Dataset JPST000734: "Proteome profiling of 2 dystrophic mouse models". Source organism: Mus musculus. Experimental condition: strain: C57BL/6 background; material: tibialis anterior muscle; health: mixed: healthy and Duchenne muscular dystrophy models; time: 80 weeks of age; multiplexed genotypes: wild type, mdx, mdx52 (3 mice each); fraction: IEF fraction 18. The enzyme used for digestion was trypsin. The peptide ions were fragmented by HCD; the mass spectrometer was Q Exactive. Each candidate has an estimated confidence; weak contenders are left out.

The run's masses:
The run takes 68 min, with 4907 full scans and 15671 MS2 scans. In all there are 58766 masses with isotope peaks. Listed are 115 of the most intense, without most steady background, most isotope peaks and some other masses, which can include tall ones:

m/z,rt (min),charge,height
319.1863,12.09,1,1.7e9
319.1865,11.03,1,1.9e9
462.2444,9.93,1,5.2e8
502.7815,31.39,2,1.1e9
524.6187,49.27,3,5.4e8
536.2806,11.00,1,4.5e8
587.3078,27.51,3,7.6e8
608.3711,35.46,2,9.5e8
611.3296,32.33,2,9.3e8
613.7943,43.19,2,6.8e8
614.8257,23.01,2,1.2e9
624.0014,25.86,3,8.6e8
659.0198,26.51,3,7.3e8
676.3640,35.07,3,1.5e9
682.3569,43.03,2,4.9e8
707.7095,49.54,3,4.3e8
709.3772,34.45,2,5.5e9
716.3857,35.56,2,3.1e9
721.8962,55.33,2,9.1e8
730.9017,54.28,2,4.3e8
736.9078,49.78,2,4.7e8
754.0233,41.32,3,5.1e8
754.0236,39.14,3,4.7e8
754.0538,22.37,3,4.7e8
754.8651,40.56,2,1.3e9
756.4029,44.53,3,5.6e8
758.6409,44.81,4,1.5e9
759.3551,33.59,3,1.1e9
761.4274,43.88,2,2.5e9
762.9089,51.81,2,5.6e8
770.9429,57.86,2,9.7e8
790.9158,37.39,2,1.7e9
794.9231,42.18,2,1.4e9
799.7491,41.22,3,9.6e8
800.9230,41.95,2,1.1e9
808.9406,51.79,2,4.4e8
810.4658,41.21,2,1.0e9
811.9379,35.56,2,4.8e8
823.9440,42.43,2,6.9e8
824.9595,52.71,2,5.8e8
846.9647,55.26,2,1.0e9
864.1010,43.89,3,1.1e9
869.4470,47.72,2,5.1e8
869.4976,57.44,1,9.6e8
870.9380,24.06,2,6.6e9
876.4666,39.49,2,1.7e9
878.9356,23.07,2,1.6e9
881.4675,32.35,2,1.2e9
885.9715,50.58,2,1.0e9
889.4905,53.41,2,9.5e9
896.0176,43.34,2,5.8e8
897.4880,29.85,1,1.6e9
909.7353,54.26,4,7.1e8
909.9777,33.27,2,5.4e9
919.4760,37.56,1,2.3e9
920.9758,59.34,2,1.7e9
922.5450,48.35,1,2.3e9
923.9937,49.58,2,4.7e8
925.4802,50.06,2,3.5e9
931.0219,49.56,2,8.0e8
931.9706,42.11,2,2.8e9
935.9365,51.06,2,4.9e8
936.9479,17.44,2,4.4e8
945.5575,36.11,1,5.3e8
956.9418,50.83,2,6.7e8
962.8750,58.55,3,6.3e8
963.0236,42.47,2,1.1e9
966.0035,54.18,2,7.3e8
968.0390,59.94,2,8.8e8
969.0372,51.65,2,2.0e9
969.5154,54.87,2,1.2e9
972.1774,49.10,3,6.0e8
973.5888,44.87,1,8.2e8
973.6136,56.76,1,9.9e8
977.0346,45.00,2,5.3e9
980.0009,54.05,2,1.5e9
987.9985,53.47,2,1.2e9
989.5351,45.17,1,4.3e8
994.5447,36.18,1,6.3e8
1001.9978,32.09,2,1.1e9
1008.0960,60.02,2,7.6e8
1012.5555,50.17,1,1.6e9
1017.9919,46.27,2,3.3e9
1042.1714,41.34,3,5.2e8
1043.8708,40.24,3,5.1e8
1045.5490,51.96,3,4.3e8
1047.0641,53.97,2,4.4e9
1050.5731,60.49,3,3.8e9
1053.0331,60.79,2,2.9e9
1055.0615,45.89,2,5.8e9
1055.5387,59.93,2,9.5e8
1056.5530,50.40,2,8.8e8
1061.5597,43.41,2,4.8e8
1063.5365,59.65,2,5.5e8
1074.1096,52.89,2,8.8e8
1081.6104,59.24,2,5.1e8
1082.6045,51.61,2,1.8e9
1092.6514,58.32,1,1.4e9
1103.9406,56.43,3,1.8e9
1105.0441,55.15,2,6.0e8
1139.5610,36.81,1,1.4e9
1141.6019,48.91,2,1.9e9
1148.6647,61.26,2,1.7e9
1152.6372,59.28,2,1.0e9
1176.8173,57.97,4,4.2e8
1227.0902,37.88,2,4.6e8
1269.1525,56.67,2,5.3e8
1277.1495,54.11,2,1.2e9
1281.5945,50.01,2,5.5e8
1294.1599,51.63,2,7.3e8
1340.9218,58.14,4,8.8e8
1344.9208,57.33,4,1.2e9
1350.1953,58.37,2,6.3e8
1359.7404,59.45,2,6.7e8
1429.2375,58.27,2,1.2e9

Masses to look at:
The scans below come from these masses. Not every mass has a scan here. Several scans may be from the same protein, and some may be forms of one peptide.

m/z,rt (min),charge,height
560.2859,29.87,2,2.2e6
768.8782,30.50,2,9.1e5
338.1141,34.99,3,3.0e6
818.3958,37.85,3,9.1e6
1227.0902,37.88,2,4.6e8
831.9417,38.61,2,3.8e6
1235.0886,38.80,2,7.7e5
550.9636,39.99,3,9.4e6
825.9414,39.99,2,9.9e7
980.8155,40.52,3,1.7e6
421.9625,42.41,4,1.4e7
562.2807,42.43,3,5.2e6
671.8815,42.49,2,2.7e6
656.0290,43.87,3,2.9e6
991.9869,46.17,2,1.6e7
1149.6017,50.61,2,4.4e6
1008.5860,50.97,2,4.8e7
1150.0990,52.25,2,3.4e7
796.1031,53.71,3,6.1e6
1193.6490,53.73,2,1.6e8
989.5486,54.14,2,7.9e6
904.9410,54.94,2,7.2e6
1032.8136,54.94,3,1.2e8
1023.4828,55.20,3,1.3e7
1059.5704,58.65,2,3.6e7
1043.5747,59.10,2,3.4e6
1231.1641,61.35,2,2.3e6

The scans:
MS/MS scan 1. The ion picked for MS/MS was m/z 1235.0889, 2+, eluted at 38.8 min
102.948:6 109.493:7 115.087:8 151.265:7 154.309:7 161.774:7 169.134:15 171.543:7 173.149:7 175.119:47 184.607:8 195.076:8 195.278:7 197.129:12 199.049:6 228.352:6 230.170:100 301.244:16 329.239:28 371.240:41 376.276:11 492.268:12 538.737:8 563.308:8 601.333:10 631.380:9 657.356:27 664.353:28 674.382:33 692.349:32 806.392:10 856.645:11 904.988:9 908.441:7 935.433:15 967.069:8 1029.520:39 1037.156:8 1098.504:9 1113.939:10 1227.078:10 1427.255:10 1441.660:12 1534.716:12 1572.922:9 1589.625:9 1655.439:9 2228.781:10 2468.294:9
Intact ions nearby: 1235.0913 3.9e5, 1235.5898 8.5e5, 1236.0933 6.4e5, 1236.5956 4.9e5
Suggested sequence: [TMT6plex]-VM[Dioxidation]AENEYGVGEPTETTEPVR, probability 90%
From: Titin (Ttn, A2ASS6)
Peak assignments: 175.119 = y1; 230.170 = tag ion; 301.244 = a1; 329.239 = b1; 371.240 = y3; 492.268 = b2; 563.308 = b3; 601.333 = y5; 664.353 = a4; 692.349 = b4; 806.392 = b5; 935.433 = b6; 1029.520 = y9; 1098.504 = b7

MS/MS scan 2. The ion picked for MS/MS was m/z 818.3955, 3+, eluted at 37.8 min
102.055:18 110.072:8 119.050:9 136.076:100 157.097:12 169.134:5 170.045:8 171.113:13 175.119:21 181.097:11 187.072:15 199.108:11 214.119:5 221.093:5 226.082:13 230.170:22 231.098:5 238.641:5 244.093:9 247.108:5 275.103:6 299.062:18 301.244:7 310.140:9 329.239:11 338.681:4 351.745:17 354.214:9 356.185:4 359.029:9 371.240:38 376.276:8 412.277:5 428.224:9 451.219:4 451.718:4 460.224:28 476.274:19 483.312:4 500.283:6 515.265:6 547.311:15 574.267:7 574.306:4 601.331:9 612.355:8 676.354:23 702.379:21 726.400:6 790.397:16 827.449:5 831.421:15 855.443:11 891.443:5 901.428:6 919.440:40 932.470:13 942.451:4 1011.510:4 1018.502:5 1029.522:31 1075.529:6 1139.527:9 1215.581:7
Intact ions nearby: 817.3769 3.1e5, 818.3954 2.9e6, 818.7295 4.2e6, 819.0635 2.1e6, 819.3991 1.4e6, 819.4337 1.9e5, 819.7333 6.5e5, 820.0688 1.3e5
Relative to scan 1, this peptide measures about 16.00 Da lighter. Shared peaks include scan 1's b1, y1, y3, y5 and y9. Moved by the same mass: scan 1's b2 to 476.274, b3 to 547.311, b4 to 676.354, b5 to 790.397, b6 to 919.440.
Suggested sequence: [TMT6plex]-VM[Oxidation]AENEYGVGEPTETTEPVR, probability 99%
From: Titin (Ttn, A2ASS6)
Peak assignments: 102.055 = Imm-E; 136.076 = Imm-Y; 157.097 = int. GV; 171.113 = int. PT-CO; 175.119 = y1; 181.097 = int. PT-H2O; 187.072 = int. GE; 199.108 = int. PT; 214.119 = int. GVG; 221.093 = int. YG; 226.082 = int. EN-H2O; 230.170 = tag ion; 231.098 = int. TE; 244.093 = int. EN; 301.244 = a1; 329.239 = b1; 354.214 = y3-NH3; 371.240 = y3; 412.277 = b2-CH4SO; 476.274 = b2; 483.312 = b3-CH4SO; 500.283 = y4; 515.265 = y9++; 547.311 = b3; 601.331 = y5; 612.355 = b4-CH4SO; 676.354 = b4; 702.379 = y6; 726.400 = b5-CH4SO; 790.397 = b5; 831.421 = y7; 855.443 = b6-CH4SO; 891.443 = a6; 901.428 = b6-H2O; 919.440 = b6; 932.470 = y8; 1011.510 = y9-H2O; 1018.502 = b7-CH4SO; 1029.522 = y9; 1075.529 = b8-CH4SO; 1139.527 = b8; 1215.581 = y11

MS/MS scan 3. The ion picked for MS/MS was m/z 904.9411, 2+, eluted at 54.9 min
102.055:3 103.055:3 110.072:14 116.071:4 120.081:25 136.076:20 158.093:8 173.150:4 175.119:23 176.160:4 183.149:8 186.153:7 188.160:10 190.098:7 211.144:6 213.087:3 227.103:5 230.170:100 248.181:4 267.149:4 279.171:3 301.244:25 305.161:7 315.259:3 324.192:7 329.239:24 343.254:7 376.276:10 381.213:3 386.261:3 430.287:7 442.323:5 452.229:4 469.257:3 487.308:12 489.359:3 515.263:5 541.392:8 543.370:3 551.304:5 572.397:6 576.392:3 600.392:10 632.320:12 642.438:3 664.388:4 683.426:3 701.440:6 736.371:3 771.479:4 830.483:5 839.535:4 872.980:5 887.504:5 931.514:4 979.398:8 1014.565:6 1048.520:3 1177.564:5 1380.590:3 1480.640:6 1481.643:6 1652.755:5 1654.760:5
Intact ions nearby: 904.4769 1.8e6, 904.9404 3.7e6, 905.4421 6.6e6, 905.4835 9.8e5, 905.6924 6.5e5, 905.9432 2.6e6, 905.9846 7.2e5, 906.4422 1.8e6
Suggested sequence: no reliable match

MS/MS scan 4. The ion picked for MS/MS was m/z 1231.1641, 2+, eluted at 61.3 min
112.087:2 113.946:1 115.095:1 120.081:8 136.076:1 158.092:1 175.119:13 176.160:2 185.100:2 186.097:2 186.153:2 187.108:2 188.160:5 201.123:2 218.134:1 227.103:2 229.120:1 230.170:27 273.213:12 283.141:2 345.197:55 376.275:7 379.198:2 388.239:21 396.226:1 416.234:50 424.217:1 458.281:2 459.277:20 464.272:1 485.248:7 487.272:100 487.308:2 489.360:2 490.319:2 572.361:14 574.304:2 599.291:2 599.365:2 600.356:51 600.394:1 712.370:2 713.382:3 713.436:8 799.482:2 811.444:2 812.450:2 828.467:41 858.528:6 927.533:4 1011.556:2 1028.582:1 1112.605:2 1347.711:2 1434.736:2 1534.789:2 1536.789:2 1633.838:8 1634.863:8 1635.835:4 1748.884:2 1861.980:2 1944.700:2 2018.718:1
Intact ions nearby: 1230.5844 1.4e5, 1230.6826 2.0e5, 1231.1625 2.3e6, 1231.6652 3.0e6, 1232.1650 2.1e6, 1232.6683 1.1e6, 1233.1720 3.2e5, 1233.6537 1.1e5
Suggested sequence: [TMT6plex]-DAAIIDVTSSFTSLVLD[Dehydrated]NVNR, probability 90%
From: Titin (Ttn, A2ASS6)
Peak assignments: 112.087 = Imm-R-NH3; 120.081 = Imm-F; 158.092 = y1-NH3; 175.119 = y1; 201.123 = int. VT; 229.120 = int. ID; 230.170 = tag ion; 345.197 = b1; 388.239 = a2; 416.234 = b2; 424.217 = int. VLD[Dehydrated]N; 459.277 = a3; 485.248 = y4-NH3; 487.272 = b3; 572.361 = a4; 599.291 = y5; 600.356 = b4; 712.370 = y6; 713.436 = b5; 811.444 = y7; 828.467 = b6; 927.533 = b7; 1011.556 = y9; 1028.582 = b8; 1112.605 = y10; 1534.789 = y14; 1748.884 = y16; 1861.980 = y17

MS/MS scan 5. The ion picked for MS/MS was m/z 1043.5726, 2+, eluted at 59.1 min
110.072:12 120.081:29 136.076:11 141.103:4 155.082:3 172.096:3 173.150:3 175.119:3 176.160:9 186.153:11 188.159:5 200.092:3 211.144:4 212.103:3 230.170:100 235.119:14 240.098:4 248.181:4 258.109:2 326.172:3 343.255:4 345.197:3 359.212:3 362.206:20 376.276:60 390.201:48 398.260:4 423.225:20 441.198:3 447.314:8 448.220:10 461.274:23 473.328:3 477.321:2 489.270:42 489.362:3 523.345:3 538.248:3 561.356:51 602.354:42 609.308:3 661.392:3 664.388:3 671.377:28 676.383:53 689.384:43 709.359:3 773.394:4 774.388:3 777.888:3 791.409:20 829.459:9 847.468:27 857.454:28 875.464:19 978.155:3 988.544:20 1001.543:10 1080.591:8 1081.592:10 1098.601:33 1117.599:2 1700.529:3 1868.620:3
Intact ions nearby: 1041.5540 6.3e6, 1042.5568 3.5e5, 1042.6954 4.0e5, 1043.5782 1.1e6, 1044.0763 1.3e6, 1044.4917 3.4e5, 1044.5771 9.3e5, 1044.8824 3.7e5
Suggested sequence: [TMT6plex]-C[Carbamidomethyl]VLSWLPPLDDGGAK[TMT6plex], probability 99%
From: Titin (Ttn, A2ASS6)
Peak assignments: 211.144 = int. LP; 230.170 = tag ion; 326.172 = int. PLD; 362.206 = a1; 376.276 = y1; 390.201 = b1; 423.225 = int. PPLD; 441.198 = int. PLDD; 447.314 = y2; 461.274 = a2; 489.270 = b2; 538.248 = int. PPLDD; 561.356 = y4; 602.354 = b3; 661.392 = a4; 671.377 = b4-H2O; 676.383 = y5; 689.384 = b4; 773.394 = y6-H2O; 774.388 = y6-NH3; 791.409 = y6; 847.468 = a5; 857.454 = b5-H2O; 875.464 = b5; 988.544 = b6; 1001.543 = y8; 1080.591 = y9-H2O; 1081.592 = y9-H2O iso1; 1098.601 = y9

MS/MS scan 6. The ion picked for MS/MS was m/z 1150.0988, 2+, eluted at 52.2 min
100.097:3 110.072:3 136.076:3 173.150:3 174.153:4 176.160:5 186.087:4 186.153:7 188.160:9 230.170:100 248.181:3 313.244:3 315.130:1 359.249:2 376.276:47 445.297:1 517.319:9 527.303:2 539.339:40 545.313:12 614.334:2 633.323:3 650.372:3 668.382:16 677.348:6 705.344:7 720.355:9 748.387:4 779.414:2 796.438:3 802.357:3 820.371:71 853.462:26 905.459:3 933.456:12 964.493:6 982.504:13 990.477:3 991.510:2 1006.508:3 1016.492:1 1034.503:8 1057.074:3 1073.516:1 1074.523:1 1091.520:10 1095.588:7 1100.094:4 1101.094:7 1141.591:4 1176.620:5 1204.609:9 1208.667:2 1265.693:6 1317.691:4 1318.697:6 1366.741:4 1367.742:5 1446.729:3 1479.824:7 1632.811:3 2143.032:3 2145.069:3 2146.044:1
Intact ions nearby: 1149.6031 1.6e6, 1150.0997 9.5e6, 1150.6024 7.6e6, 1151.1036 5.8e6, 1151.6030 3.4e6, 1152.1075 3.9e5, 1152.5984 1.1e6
Suggested sequence: [TMT6plex]-SK[Succinyl]C[Carbamidomethyl]DITGLIEGQEYK[TMT6plex], probability 90%
From: Titin (Ttn, A2ASS6)
Peak assignments: 136.076 = Imm-Y; 186.087 = int. GQ; 230.170 = tag ion; 315.130 = int. EGQ; 359.249 = y1-NH3; 376.276 = y1; 517.319 = a2; 527.303 = b2-H2O; 539.339 = y2; 545.313 = b2; 650.372 = y3-H2O; 668.382 = y3; 677.348 = a3; 705.344 = b3; 779.414 = y4-NH3; 796.438 = y4; 802.357 = b4-H2O; 820.371 = b4; 853.462 = y5; 905.459 = a5; 933.456 = b5; 964.493 = y6-H2O; 982.504 = y6; 1006.508 = a6; 1016.492 = b6-H2O; 1034.503 = b6; 1073.516 = b7-H2O; 1074.523 = b7-H2O iso1; 1091.520 = b7; 1095.588 = y7; 1141.591 = p-NH3++; 1176.620 = a8; 1204.609 = b8; 1208.667 = y8; 1265.693 = y9; 1317.691 = b9; 1318.697 = b9 iso1; 1366.741 = y10; 1367.742 = y10 iso1; 1446.729 = b10; 1479.824 = y11

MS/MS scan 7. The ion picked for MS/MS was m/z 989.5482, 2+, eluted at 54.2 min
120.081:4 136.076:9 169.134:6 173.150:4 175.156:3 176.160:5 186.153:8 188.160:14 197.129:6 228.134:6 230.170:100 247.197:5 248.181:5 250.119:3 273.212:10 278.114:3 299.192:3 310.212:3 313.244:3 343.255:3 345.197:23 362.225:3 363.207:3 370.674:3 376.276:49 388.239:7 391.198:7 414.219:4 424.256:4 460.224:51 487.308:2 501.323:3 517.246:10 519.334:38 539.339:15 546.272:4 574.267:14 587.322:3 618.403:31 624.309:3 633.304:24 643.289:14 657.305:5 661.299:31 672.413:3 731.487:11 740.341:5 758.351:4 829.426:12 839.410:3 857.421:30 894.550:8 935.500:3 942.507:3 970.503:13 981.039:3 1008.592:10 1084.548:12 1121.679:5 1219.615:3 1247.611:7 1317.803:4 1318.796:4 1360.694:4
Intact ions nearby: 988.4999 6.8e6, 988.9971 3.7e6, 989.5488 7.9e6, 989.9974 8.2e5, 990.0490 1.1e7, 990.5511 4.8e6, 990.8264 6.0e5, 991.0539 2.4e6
Suggested sequence: [TMT6plex]-DDGGSPVINYIVE[Methyl]K[TMT6plex], probability 90%
From: Titin (Ttn, A2ASS6)
Peak assignments: 136.076 = Imm-Y; 169.134 = int. PV-CO; 197.129 = int. PV; 228.134 = int. IN; 230.170 = tag ion; 250.119 = int. NY-CO; 278.114 = int. NY; 310.212 = int. PVI; 345.197 = b1; 376.276 = y1; 391.198 = int. INY; 424.256 = int. PVIN; 460.224 = b2; 501.323 = y2-H2O; 517.246 = b3; 519.334 = y2; 546.272 = a4; 574.267 = b4; 587.322 = int. PVINY; 618.403 = y3; 633.304 = a5; 643.289 = b5-H2O; 661.299 = b5; 731.487 = y4; 740.341 = b6-H2O; 758.351 = b6; 829.426 = a7; 839.410 = b7-H2O; 857.421 = b7; 894.550 = y5; 942.507 = a8; 970.503 = b8; 981.039 = p-NH3++; 1008.592 = y6; 1084.548 = b9; 1121.679 = y7; 1219.615 = a10; 1247.611 = b10; 1317.803 = y9; 1318.796 = y9 iso1; 1360.694 = b11

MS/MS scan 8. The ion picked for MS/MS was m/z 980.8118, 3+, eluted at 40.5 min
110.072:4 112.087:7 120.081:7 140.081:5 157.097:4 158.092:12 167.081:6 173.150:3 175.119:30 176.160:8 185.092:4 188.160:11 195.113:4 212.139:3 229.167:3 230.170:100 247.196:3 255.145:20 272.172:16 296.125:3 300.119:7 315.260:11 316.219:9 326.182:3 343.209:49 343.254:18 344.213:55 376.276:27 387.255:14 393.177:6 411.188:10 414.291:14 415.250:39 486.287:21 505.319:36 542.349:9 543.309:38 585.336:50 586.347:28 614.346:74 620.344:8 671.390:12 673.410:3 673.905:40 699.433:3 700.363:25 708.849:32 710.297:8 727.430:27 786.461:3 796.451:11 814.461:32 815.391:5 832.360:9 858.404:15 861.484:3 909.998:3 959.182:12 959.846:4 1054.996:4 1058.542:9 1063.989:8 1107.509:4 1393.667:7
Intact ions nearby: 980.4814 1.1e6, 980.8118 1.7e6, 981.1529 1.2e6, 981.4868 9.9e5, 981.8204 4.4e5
Suggested sequence: unidentified

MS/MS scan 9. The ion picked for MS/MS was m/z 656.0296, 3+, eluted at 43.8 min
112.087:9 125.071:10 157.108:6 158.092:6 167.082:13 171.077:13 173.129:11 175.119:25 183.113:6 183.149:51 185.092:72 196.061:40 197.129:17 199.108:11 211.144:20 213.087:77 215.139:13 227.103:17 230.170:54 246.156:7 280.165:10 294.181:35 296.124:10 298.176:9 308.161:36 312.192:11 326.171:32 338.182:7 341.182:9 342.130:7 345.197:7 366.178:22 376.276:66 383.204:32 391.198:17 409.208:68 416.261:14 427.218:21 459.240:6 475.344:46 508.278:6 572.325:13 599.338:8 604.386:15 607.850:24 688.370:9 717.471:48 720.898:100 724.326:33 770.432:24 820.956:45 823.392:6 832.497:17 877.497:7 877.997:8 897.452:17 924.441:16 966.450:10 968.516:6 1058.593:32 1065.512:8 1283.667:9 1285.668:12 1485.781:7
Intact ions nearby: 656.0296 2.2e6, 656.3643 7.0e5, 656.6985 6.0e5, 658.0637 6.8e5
Suggested sequence: DPITVPERPEDLEVK[TMT6plex], probability 99%
From: Titin (Ttn, A2ASS6)
Peak assignments: 112.087 = Imm-R-NH3; 183.149 = int. PI-CO; 185.092 = a2; 197.129 = int. VP; 199.108 = int. PE-CO; 211.144 = int. PI; 213.087 = b2; 215.139 = int. IT; 227.103 = int. PE; 230.170 = tag ion; 294.181 = y3-NH3++; 298.176 = a3; 308.161 = b3-H2O; 312.192 = int. PIT; 326.171 = b3; 342.130 = int. PED; 376.276 = y1; 383.204 = int. PER; 409.208 = b4-H2O; 427.218 = b4; 475.344 = y2; 508.278 = b5-H2O; 599.338 = y8-NH3++; 604.386 = y3; 607.850 = y8++; 717.471 = y4; 720.898 = y10++; 724.326 = int. PERPED; 770.432 = y11++; 820.956 = y12++; 832.497 = y5; 877.497 = y13++; 877.997 = y13++ iso1; 1058.593 = y7

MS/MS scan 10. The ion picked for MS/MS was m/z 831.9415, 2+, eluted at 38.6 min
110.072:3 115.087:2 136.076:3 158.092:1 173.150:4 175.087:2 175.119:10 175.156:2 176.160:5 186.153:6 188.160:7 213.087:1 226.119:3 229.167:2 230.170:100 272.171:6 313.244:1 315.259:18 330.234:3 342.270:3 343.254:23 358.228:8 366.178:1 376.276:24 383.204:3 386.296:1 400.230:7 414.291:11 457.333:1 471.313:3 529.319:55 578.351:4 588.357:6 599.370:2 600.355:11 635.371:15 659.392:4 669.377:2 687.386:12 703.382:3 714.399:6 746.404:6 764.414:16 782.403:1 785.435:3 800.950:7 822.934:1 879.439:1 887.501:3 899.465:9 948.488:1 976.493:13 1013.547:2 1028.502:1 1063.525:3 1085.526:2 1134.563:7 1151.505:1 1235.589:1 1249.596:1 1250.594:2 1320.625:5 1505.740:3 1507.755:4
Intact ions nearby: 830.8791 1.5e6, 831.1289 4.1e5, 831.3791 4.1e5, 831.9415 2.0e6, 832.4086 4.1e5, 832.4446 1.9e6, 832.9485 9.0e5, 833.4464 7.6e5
Suggested sequence: [TMT6plex]-IADASPDEGW[Oxidation]K[TMT6plex], probability 90%
From: Titin (Ttn, A2ASS6)
Peak assignments: 213.087 = int. PD; 230.170 = tag ion; 315.259 = a1; 343.254 = b1; 376.276 = y1; 386.296 = a2; 414.291 = b2; 529.319 = b3; 578.351 = y2; 600.355 = b4; 635.371 = y3; 659.392 = a5; 669.377 = b5-H2O; 687.386 = b5; 746.404 = y4-H2O; 764.414 = y4; 822.934 = p-H2O++; 879.439 = y5; 899.465 = b7; 976.493 = y6; 1028.502 = b8; 1063.525 = y7; 1085.526 = b9; 1134.563 = y8; 1249.596 = y9; 1320.625 = y10

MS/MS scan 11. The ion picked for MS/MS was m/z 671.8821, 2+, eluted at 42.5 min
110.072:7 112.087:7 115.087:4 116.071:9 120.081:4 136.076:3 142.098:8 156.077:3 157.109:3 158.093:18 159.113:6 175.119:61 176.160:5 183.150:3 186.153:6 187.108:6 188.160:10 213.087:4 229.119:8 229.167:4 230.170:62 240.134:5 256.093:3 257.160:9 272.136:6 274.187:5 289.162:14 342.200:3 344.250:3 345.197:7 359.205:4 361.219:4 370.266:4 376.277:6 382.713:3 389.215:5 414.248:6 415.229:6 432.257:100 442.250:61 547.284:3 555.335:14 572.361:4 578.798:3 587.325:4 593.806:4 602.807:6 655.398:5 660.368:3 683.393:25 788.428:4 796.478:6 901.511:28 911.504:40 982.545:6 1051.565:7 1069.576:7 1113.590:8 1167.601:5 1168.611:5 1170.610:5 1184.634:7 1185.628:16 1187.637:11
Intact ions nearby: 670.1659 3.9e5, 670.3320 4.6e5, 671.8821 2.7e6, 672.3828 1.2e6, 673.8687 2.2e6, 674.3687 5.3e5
Suggested sequence: [TMT6plex]-PDLQLDASVR, probability 99%
From: Titin (Ttn, A2ASS6)
Peak assignments: 112.087 = Imm-R-NH3; 157.109 = y1-H2O; 158.093 = y1-NH3; 159.113 = int. SV-CO; 175.119 = y1; 187.108 = int. SV; 229.119 = int. DL; 230.170 = tag ion; 257.160 = y2-NH3; 274.187 = y2; 361.219 = y3; 414.248 = y4-H2O; 415.229 = y4-NH3; 432.257 = y4; 442.250 = b2; 547.284 = y5; 555.335 = b3; 655.398 = a4; 660.368 = y6; 683.393 = b4; 788.428 = y7; 796.478 = b5; 901.511 = y8; 911.504 = b6; 982.545 = b7; 1051.565 = b8-H2O; 1069.576 = b8

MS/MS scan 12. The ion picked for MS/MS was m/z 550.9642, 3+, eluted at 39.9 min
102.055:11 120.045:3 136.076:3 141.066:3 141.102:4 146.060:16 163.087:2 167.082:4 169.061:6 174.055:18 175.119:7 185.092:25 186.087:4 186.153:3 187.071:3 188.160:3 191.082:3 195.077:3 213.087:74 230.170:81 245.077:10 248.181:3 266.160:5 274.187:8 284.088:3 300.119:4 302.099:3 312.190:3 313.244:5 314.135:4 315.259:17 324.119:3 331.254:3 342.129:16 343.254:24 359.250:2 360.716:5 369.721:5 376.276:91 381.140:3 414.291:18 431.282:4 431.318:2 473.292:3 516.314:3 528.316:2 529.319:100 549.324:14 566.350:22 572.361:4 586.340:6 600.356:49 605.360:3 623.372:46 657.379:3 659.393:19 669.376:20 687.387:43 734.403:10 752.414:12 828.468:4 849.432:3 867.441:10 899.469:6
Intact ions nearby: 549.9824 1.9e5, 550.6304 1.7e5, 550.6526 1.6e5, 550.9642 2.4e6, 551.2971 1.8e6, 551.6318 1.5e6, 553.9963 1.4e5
Against scan 10, this peptide measures about 12.00 Da lighter. The peaks in common include that scan's b1, b2, b3, b4, b5, b7 and y1. Moved by the same mass: that scan's y2 to 566.350, y3 to 623.372, y4 to 752.414, y5 to 867.441.
Suggested sequence: [TMT6plex]-IADASPDEGW[Trp->Kynurenin]K[TMT6plex], probability 90%
From: Titin (Ttn, A2ASS6)
Peak assignments: 102.055 = Imm-E; 167.082 = int. SP-H2O; 185.092 = int. SP; 187.071 = int. AD; 213.087 = int. PD; 230.170 = tag ion; 245.077 = int. DE; 284.088 = int. DEG-H2O; 300.119 = int. SPD; 302.099 = int. DEG; 312.190 = y3++; 315.259 = a1; 324.119 = int. PDE-H2O; 342.129 = int. PDE; 343.254 = b1; 359.250 = y1-NH3; 376.276 = y1; 414.291 = b2; 529.319 = b3; 549.324 = y2-NH3; 566.350 = y2; 572.361 = a4; 600.356 = b4; 605.360 = y3-H2O; 623.372 = y3; 659.393 = a5; 669.376 = b5-H2O; 687.387 = b5; 734.403 = y4-H2O; 752.414 = y4; 849.432 = y5-H2O; 867.441 = y5; 899.469 = b7

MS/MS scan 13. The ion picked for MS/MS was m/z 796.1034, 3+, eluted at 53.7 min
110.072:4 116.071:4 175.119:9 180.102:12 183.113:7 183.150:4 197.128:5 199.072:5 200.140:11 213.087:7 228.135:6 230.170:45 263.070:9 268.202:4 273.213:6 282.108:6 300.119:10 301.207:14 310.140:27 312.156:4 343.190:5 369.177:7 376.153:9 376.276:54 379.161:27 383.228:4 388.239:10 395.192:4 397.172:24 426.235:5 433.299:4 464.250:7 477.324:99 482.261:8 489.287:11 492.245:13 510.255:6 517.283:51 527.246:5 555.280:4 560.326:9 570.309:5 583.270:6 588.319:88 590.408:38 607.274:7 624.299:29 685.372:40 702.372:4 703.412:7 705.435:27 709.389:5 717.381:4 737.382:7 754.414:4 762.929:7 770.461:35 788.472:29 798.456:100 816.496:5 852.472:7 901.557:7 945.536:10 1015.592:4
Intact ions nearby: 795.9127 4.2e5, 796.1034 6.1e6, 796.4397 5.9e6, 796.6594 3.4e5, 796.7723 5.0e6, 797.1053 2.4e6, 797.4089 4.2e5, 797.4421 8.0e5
Suggested sequence: [TMT6plex]-ASEAPLPPDSLNIM[Oxidation]DITK[TMT6plex], probability 99%
From: Titin (Ttn, A2ASS6)
Peak assignments: 200.140 = int. LN-CO; 213.087 = int. PD; 228.135 = int. LN; 230.170 = tag ion; 263.070 = int. M[Oxidation]D; 273.213 = a1; 282.108 = int. PDS-H2O; 300.119 = int. PDS; 301.207 = b1; 310.140 = int. PPD; 376.153 = int. IM[Oxidation]D; 376.276 = y1; 388.239 = b2; 397.172 = int. PPDS; 477.324 = y2; 489.287 = a3; 510.255 = int. PPDSL; 517.283 = b3; 527.246 = int. PDSLN; 560.326 = a4; 570.309 = b4-H2O; 588.319 = b4; 590.408 = y3; 624.299 = int. PPDSLN; 685.372 = b5; 705.435 = y4; 770.461 = a6; 788.472 = y5-CH4SO; 798.456 = b6; 852.472 = y5; 901.557 = y6-CH4SO; 1015.592 = y7-CH4SO

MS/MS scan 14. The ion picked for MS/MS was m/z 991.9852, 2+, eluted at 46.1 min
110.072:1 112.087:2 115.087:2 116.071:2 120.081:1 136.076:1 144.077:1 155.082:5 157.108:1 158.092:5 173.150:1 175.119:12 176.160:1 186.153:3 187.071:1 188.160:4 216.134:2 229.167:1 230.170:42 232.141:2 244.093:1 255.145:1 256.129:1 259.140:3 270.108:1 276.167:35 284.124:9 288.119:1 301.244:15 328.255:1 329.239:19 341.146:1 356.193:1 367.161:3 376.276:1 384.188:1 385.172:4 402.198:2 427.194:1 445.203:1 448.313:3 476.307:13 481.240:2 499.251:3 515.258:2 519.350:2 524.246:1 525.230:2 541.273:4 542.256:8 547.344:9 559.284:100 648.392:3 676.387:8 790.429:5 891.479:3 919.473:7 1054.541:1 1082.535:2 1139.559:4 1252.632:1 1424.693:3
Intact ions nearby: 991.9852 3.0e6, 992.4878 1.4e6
Suggested sequence: [TMT6plex]-VFAENEYGIGDPGETR, probability 99%
From: Titin (Ttn, A2ASS6)
Peak assignments: 112.087 = Imm-R-NH3; 120.081 = Imm-F; 136.076 = Imm-Y; 155.082 = int. PG; 157.108 = y1-H2O; 158.092 = y1-NH3; 175.119 = y1; 187.071 = int. GE; 230.170 = tag ion; 244.093 = int. EN; 259.140 = y2-NH3; 270.108 = int. GDP; 276.167 = y2; 284.124 = int. PGE; 288.119 = int. GET; 301.244 = a1; 329.239 = b1; 385.172 = int. PGET; 445.203 = y4-NH3; 448.313 = a2; 476.307 = b2; 519.350 = a3; 524.246 = y10-NH3++; 541.273 = y5-H2O; 542.256 = y5-NH3; 547.344 = b3; 559.284 = y5; 648.392 = a4; 676.387 = b4; 790.429 = b5; 891.479 = a6; 919.473 = b6; 1054.541 = a7; 1082.535 = b7; 1139.559 = b8; 1252.632 = b9; 1424.693 = b11

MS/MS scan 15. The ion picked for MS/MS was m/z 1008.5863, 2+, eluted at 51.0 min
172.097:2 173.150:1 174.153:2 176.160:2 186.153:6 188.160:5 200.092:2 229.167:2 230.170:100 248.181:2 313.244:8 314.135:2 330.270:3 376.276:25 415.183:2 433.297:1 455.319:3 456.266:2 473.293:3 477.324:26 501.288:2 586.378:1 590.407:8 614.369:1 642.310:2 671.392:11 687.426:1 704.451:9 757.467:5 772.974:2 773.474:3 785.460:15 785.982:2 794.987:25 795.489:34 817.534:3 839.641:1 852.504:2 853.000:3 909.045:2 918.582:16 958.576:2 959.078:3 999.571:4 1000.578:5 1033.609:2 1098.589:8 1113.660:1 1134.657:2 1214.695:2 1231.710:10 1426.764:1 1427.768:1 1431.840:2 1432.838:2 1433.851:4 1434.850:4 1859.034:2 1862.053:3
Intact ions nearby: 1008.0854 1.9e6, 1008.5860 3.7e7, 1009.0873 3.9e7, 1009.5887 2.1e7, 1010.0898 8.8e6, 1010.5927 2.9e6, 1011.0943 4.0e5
Suggested sequence: [TMT6plex]-VIDK[Succinyl]PTDTLNITK[TMT6plex], probability 85%
From: Titin (Ttn, A2ASS6)
Peak assignments: 230.170 = tag ion; 314.135 = int. PTD; 376.276 = y1; 415.183 = int. PTDT; 477.324 = y2; 590.407 = y3; 642.310 = int. PTDTLN; 687.426 = y4-NH3; 704.451 = y4; 757.467 = a4; 785.460 = b4; 817.534 = y5; 918.582 = y6; 999.571 = p-H2O++; 1033.609 = y7; 1098.589 = b7; 1134.657 = y8; 1231.710 = y9; 1426.764 = b10; 1427.768 = b10 iso1

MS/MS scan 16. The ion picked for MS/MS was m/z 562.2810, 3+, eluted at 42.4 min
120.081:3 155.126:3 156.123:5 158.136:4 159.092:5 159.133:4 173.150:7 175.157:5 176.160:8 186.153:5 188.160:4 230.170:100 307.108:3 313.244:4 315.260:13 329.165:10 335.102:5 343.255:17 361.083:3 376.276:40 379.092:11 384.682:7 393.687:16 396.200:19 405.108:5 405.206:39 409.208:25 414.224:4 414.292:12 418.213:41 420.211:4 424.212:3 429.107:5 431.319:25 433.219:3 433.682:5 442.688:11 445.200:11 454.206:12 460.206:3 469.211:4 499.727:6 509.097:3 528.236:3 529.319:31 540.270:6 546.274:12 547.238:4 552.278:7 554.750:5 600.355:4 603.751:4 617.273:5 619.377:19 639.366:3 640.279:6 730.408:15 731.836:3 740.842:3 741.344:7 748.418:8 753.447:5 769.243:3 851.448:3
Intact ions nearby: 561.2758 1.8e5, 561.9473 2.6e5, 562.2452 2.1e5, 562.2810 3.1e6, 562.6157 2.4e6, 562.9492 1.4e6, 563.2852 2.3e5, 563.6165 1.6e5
Compared with scan 10, the neutral mass is about 21.95 Da heavier. The peaks in common include scan 10's b1, b2, b3, b4 and y1.
Suggested sequence: [TMT6plex]-IADASPDEGWK[TMT6plex] plus a calcium ion in place of two protons (+37.947 Da), site not determined, probability 90%
From: Titin (Ttn, A2ASS6)
Peak assignments: 159.092 = Imm-W; 230.170 = tag ion; 315.260 = a1; 343.255 = b1; 376.276 = y1; 384.682 = y4-H2O++; 393.687 = y4++; 414.292 = b2; 442.688 = y5-NH3++; 499.727 = y6++; 529.319 = b3; 600.355 = b4; 619.377 = y3

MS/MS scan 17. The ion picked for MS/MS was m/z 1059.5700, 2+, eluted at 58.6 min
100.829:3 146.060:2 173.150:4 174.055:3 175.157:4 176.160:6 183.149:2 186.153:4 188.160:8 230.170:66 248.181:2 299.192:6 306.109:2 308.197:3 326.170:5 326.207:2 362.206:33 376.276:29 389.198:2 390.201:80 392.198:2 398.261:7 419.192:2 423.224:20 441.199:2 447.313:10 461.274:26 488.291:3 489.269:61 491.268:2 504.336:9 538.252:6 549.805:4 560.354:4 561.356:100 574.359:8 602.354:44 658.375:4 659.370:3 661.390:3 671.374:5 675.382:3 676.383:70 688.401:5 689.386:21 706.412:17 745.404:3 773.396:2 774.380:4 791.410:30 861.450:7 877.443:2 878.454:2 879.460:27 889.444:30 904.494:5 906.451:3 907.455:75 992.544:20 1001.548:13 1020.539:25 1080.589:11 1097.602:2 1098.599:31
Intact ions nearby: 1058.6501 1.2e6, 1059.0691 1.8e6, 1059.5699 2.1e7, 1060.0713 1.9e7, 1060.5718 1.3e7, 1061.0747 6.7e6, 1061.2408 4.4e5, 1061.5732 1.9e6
Compared with scan 5, this peptide measures about 31.99 Da heavier. Recurring here: scan 5's b4, y1, y2, y4, y5, y6, y8 and y9. Shifted by that mass: that scan's b5 to 907.455, b6 to 1020.539.
Suggested sequence: [TMT6plex]-C[Carbamidomethyl]VLSW[Dioxidation]LPPLDDGGAK[TMT6plex], probability 90%
From: Titin (Ttn, A2ASS6)
Peak assignments: 230.170 = tag ion; 306.109 = int. SW[Dioxidation]; 308.197 = int. LPP; 326.170 = int. PLD; 362.206 = a1; 376.276 = y1; 390.201 = b1; 419.192 = int. LSW[Dioxidation]; 423.224 = int. PPLD; 441.199 = int. PLDD; 447.313 = y2; 461.274 = a2; 489.269 = b2; 504.336 = y3; 538.252 = int. PPLDD; 549.805 = y9++; 561.356 = y4; 574.359 = a3; 602.354 = b3; 658.375 = y5-H2O; 661.390 = a4; 671.374 = b4-H2O; 676.383 = y5; 689.386 = b4; 773.396 = y6-H2O; 774.380 = y6-NH3; 791.410 = y6; 879.460 = a5; 889.444 = b5-H2O; 904.494 = y7; 907.455 = b5; 992.544 = a6; 1001.548 = y8; 1020.539 = b6; 1080.589 = y9-H2O; 1098.599 = y9

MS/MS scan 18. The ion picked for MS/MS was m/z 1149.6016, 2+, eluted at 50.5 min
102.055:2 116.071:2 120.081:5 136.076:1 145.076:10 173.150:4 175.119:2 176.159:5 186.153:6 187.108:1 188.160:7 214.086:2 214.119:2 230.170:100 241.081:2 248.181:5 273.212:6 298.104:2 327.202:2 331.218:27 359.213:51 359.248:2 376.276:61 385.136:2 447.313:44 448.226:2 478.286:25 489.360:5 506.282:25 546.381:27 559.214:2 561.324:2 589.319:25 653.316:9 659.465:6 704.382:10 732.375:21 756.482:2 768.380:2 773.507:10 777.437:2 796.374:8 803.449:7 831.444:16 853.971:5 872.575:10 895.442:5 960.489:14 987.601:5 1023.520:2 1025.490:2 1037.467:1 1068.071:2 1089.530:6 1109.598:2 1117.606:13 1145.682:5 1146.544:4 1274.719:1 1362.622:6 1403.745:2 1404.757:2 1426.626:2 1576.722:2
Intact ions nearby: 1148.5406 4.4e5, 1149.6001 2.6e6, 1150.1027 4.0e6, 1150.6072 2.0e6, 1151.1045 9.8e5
Suggested sequence: [TMT6plex]-EFM[Oxidation]E[Methyl]VEEGTDVNIVAK[TMT6plex], probability 90%
From: Titin (Ttn, A2ASS6)
Peak assignments: 102.055 = Imm-E; 120.081 = Imm-F; 214.119 = int. VN; 230.170 = tag ion; 327.202 = int. VNI; 331.218 = a1; 359.213 = b1; 359.248 = y1-NH3; 376.276 = y1; 447.313 = y2; 478.286 = a2; 506.282 = b2; 546.381 = y3; 589.319 = b3-CH4SO; 653.316 = b3; 659.465 = y4; 732.375 = b4-CH4SO; 756.482 = y5-NH3; 768.380 = a4; 773.507 = y5; 796.374 = b4; 831.444 = b5-CH4SO; 872.575 = y6; 895.442 = b5; 960.489 = b6-CH4SO; 987.601 = y7; 1089.530 = b7-CH4SO; 1117.606 = p-CH4SO++; 1145.682 = y9; 1146.544 = b8-CH4SO; 1274.719 = y10; 1362.622 = b10-CH4SO; 1403.745 = y11; 1404.757 = y11 iso1; 1426.626 = b10

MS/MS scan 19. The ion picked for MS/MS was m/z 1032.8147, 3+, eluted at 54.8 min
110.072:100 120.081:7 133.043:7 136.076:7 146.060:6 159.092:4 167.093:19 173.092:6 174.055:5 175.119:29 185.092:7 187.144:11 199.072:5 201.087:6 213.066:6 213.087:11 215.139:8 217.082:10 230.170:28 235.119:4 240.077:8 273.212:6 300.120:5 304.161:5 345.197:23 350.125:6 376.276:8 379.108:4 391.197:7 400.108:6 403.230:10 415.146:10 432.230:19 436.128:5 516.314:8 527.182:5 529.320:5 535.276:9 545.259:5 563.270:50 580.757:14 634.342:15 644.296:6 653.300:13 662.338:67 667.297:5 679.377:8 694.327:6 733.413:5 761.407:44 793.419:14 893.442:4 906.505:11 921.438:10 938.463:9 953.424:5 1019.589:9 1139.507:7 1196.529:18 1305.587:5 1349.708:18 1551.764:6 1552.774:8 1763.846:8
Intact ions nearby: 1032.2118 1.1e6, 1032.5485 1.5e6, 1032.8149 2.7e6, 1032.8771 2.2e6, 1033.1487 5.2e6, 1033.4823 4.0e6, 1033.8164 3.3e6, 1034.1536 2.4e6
Suggested sequence: [TMT6plex]-DSMVVC[Carbamidomethyl]W[Dioxidation]GHPDSDGGSEIINYIVER, probability 90%
From: Titin (Ttn, A2ASS6)
Peak assignments: 110.072 = Imm-H; 133.043 = Imm-C(cam); 136.076 = Imm-Y; 159.092 = Imm-W; 175.119 = y1; 185.092 = int. PD-CO; 199.072 = int. SE-H2O; 213.087 = int. PD; 217.082 = int. SE; 230.170 = tag ion; 235.119 = int. HP; 300.120 = int. PDS; 304.161 = y2; 345.197 = b1; 379.108 = int. C[Carbamidomethyl]W[Dioxidation]; 391.197 = int. INY; 403.230 = y3; 415.146 = int. PDSD; 432.230 = b2; 436.128 = int. C[Carbamidomethyl]W[Dioxidation]G; 516.314 = y4; 535.276 = a3; 545.259 = b3-H2O; 563.270 = b3; 634.342 = a4; 662.338 = b4; 667.297 = b9++; 679.377 = y5; 733.413 = a5; 761.407 = b5; 793.419 = y6; 893.442 = a6; 906.505 = y7; 921.438 = b6; 1019.589 = y8; 1139.507 = b7; 1196.529 = b8; 1349.708 = y12; 1551.764 = y14; 1552.774 = y14 iso1; 1763.846 = y16

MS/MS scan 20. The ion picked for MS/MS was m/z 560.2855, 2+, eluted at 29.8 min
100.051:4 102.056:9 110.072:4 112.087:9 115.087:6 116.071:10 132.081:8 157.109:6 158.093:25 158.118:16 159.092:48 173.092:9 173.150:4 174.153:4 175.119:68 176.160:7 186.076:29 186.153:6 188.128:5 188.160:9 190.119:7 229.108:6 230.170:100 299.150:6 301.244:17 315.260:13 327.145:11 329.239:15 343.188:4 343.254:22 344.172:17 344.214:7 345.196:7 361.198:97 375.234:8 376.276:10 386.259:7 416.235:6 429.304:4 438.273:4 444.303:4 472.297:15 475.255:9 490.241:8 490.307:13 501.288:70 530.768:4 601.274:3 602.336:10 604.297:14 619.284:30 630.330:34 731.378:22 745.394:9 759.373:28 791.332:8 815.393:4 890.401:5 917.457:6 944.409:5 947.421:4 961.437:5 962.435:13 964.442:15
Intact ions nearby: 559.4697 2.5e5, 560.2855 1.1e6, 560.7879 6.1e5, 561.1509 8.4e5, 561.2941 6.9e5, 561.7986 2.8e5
Suggested sequence: [TMT6plex]-VGDEEWR, probability 99%
From: Titin (Ttn, A2ASS6)
Peak assignments: 102.056 = Imm-E; 112.087 = Imm-R-NH3; 157.109 = y1-H2O; 158.093 = y1-NH3; 159.092 = Imm-W; 175.119 = y1; 230.170 = tag ion; 301.244 = a1; 329.239 = b1; 343.188 = y2-H2O; 344.172 = y2-NH3; 361.198 = y2; 386.259 = b2; 490.241 = y3; 501.288 = b3; 601.274 = y4-H2O; 602.336 = a4; 619.284 = y4; 630.330 = b4; 731.378 = a5; 759.373 = b5; 791.332 = y6

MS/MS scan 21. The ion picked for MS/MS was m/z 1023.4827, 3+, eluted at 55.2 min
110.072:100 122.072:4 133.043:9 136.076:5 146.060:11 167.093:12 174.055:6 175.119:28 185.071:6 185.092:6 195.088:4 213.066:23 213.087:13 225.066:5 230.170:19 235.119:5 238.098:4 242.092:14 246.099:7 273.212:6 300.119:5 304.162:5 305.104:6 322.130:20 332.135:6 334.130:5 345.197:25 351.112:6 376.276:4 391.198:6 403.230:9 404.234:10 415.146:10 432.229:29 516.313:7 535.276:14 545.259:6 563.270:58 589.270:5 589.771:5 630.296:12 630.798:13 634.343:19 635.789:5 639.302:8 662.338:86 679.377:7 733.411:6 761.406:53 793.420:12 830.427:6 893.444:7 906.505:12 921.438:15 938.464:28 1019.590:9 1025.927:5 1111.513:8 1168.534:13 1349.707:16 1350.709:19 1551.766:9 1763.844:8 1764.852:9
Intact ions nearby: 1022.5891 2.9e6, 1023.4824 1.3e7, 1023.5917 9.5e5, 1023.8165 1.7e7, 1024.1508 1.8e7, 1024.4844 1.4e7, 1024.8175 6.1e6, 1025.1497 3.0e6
Against scan 19, the neutral mass is about 28.00 Da lighter. Recurring here: scan 19's y4, y5, y6, y7, y8, y12, y14 and y16. Moved by the same mass: scan 19's b7 to 1111.513, b8 to 1168.534.
Suggested sequence: [TMT6plex]-DSMVVC[Carbamidomethyl]W[Trp->Kynurenin]GHPDSDGGSEIINYIVER, probability 90%
From: Titin (Ttn, A2ASS6)
Peak assignments: 110.072 = Imm-H; 133.043 = Imm-C(cam); 136.076 = Imm-Y; 167.093 = int. GH-CO; 175.119 = y1; 185.092 = int. PD-CO; 195.088 = int. GH; 213.087 = int. PD; 230.170 = tag ion; 235.119 = int. HP; 300.119 = int. PDS; 304.162 = y2; 345.197 = b1; 351.112 = int. C[Carbamidomethyl]W[Trp->Kynurenin]; 391.198 = int. INY; 403.230 = y3; 404.234 = a2; 415.146 = int. PDSD; 432.229 = b2; 516.313 = y4; 535.276 = a3; 545.259 = b3-H2O; 563.270 = b3; 634.343 = a4; 662.338 = b4; 679.377 = y5; 733.411 = a5; 761.406 = b5; 793.420 = y6; 893.444 = a6; 906.505 = y7; 921.438 = b6; 1019.590 = y8; 1111.513 = b7; 1168.534 = b8; 1349.707 = y12; 1350.709 = y12 iso1; 1551.766 = y14; 1763.844 = y16; 1764.852 = y16 iso1

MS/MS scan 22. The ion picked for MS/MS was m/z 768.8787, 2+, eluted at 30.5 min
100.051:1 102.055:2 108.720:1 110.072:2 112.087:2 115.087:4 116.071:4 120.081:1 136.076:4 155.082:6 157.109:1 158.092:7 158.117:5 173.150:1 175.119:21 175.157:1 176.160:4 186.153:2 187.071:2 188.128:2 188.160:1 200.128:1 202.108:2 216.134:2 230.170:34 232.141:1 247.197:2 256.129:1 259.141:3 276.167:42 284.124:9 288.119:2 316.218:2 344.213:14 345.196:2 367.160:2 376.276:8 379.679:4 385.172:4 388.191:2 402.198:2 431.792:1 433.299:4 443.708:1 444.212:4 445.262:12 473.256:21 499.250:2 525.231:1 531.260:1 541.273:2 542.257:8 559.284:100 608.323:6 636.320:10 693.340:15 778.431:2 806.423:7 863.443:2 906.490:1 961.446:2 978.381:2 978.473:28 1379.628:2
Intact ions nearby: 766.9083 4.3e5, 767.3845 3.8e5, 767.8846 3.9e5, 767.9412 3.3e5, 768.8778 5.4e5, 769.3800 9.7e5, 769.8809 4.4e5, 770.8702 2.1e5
Relative to scan 14, this peptide measures about 446.21 Da lighter. Shared peaks include scan 14's y1, y2 and y5. Moved by the same mass: that scan's b5 to 344.213 (b1 here), b6 to 473.256 (b2 here), b7 to 636.320 (b3 here), b8 to 693.340 (b4 here), b9 to 806.423 (b5 here).
Suggested sequence: [TMT6plex]-NEYGIGDPGETR, probability 99%
From: Titin (Ttn, A2ASS6)
Peak assignments: 102.055 = Imm-E; 112.087 = Imm-R-NH3; 136.076 = Imm-Y; 155.082 = int. PG; 157.109 = y1-H2O; 158.092 = y1-NH3; 175.119 = y1; 187.071 = int. GE; 230.170 = tag ion; 259.141 = y2-NH3; 276.167 = y2; 284.124 = int. PGE; 288.119 = int. GET; 316.218 = a1; 344.213 = b1; 385.172 = int. PGET; 445.262 = a2; 473.256 = b2; 541.273 = y5-H2O; 542.257 = y5-NH3; 559.284 = y5; 608.323 = a3; 636.320 = b3; 693.340 = b4; 778.431 = a5; 806.423 = b5; 863.443 = b6; 961.446 = b7-NH3; 978.473 = b7

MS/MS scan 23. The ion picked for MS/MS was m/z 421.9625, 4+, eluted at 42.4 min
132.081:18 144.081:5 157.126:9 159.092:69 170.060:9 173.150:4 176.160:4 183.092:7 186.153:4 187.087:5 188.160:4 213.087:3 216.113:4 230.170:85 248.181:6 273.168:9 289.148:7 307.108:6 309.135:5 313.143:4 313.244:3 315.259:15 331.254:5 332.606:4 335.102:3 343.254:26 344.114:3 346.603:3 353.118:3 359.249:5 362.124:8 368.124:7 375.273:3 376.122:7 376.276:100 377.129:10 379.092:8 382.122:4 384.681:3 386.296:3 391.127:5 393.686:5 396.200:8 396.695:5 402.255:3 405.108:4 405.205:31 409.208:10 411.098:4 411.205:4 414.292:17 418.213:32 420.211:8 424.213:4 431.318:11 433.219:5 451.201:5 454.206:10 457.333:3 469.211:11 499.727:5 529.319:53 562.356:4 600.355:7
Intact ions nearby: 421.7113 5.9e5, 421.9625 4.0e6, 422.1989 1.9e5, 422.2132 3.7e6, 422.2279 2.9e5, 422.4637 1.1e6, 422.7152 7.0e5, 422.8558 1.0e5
Same neutral mass as scan 16, at another charge and at about the same time. The peaks in common include that scan's b1, b2, b3, b4, y1, y4++ and y6++.
Suggested sequence: [TMT6plex]-IADASPDEGWK[TMT6plex] with a calcium ion in place of two protons (+37.947 Da); the site is not settled, probability 90%
From: Titin (Ttn, A2ASS6)
Peak assignments: 159.092 = Imm-W; 213.087 = int. PD; 230.170 = tag ion; 273.168 = y2-NH3++; 315.259 = a1; 343.254 = b1; 359.249 = y1-NH3; 376.276 = y1; 384.681 = y4-H2O++; 386.296 = a2; 393.686 = y4++; 411.098 = int. E[Cation:Ca]GW; 414.292 = b2; 451.201 = y5++; 499.727 = y6++; 529.319 = b3; 562.356 = y2; 600.355 = b4

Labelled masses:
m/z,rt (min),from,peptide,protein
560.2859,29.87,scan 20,[TMT6plex]-VGDEEWR,Ttn
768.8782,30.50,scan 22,[TMT6plex]-NEYGIGDPGETR,Ttn
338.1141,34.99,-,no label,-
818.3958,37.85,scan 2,[TMT6plex]-VM[Oxidation]AENEYGVGEPTETTEPVR,Ttn
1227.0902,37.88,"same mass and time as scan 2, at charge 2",[TMT6plex]-VM[Oxidation]AENEYGVGEPTETTEPVR,Ttn
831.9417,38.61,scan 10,[TMT6plex]-IADASPDEGW[Oxidation]K[TMT6plex],Ttn
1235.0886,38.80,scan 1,[TMT6plex]-VM[Dioxidation]AENEYGVGEPTETTEPVR,Ttn
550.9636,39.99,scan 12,[TMT6plex]-IADASPDEGW[Trp->Kynurenin]K[TMT6plex],Ttn
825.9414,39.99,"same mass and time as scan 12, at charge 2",[TMT6plex]-IADASPDEGW[Trp->Kynurenin]K[TMT6plex],Ttn
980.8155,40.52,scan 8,no label,-
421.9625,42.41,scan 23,[TMT6plex]-IADASPDEGWK[TMT6plex] with a calcium ion in place of two protons (+37.947 Da); the site is not settled,Ttn
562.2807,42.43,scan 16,"[TMT6plex]-IADASPDEGWK[TMT6plex] plus a calcium ion in place of two protons (+37.947 Da), site not determined",Ttn
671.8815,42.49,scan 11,[TMT6plex]-PDLQLDASVR,Ttn
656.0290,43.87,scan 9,DPITVPERPEDLEVK[TMT6plex],Ttn
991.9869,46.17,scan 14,[TMT6plex]-VFAENEYGIGDPGETR,Ttn
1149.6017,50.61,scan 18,[TMT6plex]-EFM[Oxidation]E[Methyl]VEEGTDVNIVAK[TMT6plex],Ttn
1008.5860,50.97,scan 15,[TMT6plex]-VIDK[Succinyl]PTDTLNITK[TMT6plex],Ttn
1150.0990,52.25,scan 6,[TMT6plex]-SK[Succinyl]C[Carbamidomethyl]DITGLIEGQEYK[TMT6plex],Ttn
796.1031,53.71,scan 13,[TMT6plex]-ASEAPLPPDSLNIM[Oxidation]DITK[TMT6plex],Ttn
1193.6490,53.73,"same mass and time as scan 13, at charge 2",[TMT6plex]-ASEAPLPPDSLNIM[Oxidation]DITK[TMT6plex],Ttn
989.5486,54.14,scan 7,[TMT6plex]-DDGGSPVINYIVE[Methyl]K[TMT6plex],Ttn
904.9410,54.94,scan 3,no label,-
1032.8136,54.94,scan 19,[TMT6plex]-DSMVVC[Carbamidomethyl]W[Dioxidation]GHPDSDGGSEIINYIVER,Ttn
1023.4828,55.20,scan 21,[TMT6plex]-DSMVVC[Carbamidomethyl]W[Trp->Kynurenin]GHPDSDGGSEIINYIVER,Ttn
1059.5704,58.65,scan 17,[TMT6plex]-C[Carbamidomethyl]VLSW[Dioxidation]LPPLDDGGAK[TMT6plex],Ttn
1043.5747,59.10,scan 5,[TMT6plex]-C[Carbamidomethyl]VLSWLPPLDDGGAK[TMT6plex],Ttn
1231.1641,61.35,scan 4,[TMT6plex]-DAAIIDVTSSFTSLVLD[Dehydrated]NVNR,Ttn

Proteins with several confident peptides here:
- Scans 1, 2, 4, 5, 6, 7, 9, 10, 11, 12, 13, 14, 15, 16, 17, 18, 19, 20, 21, 22 and 23: 15 peptides of Titin (Ttn, A2ASS6). These scans cover residues 17041-17055, 17227-17239, 17913-17928, 18311-18320, 18501-18515, 18943-18949, 19419-19432, 20328-20338, 21649-21664, 22730-22767, 23361-23375, 23458-23482 and 24774-24794 of its 35213 residues.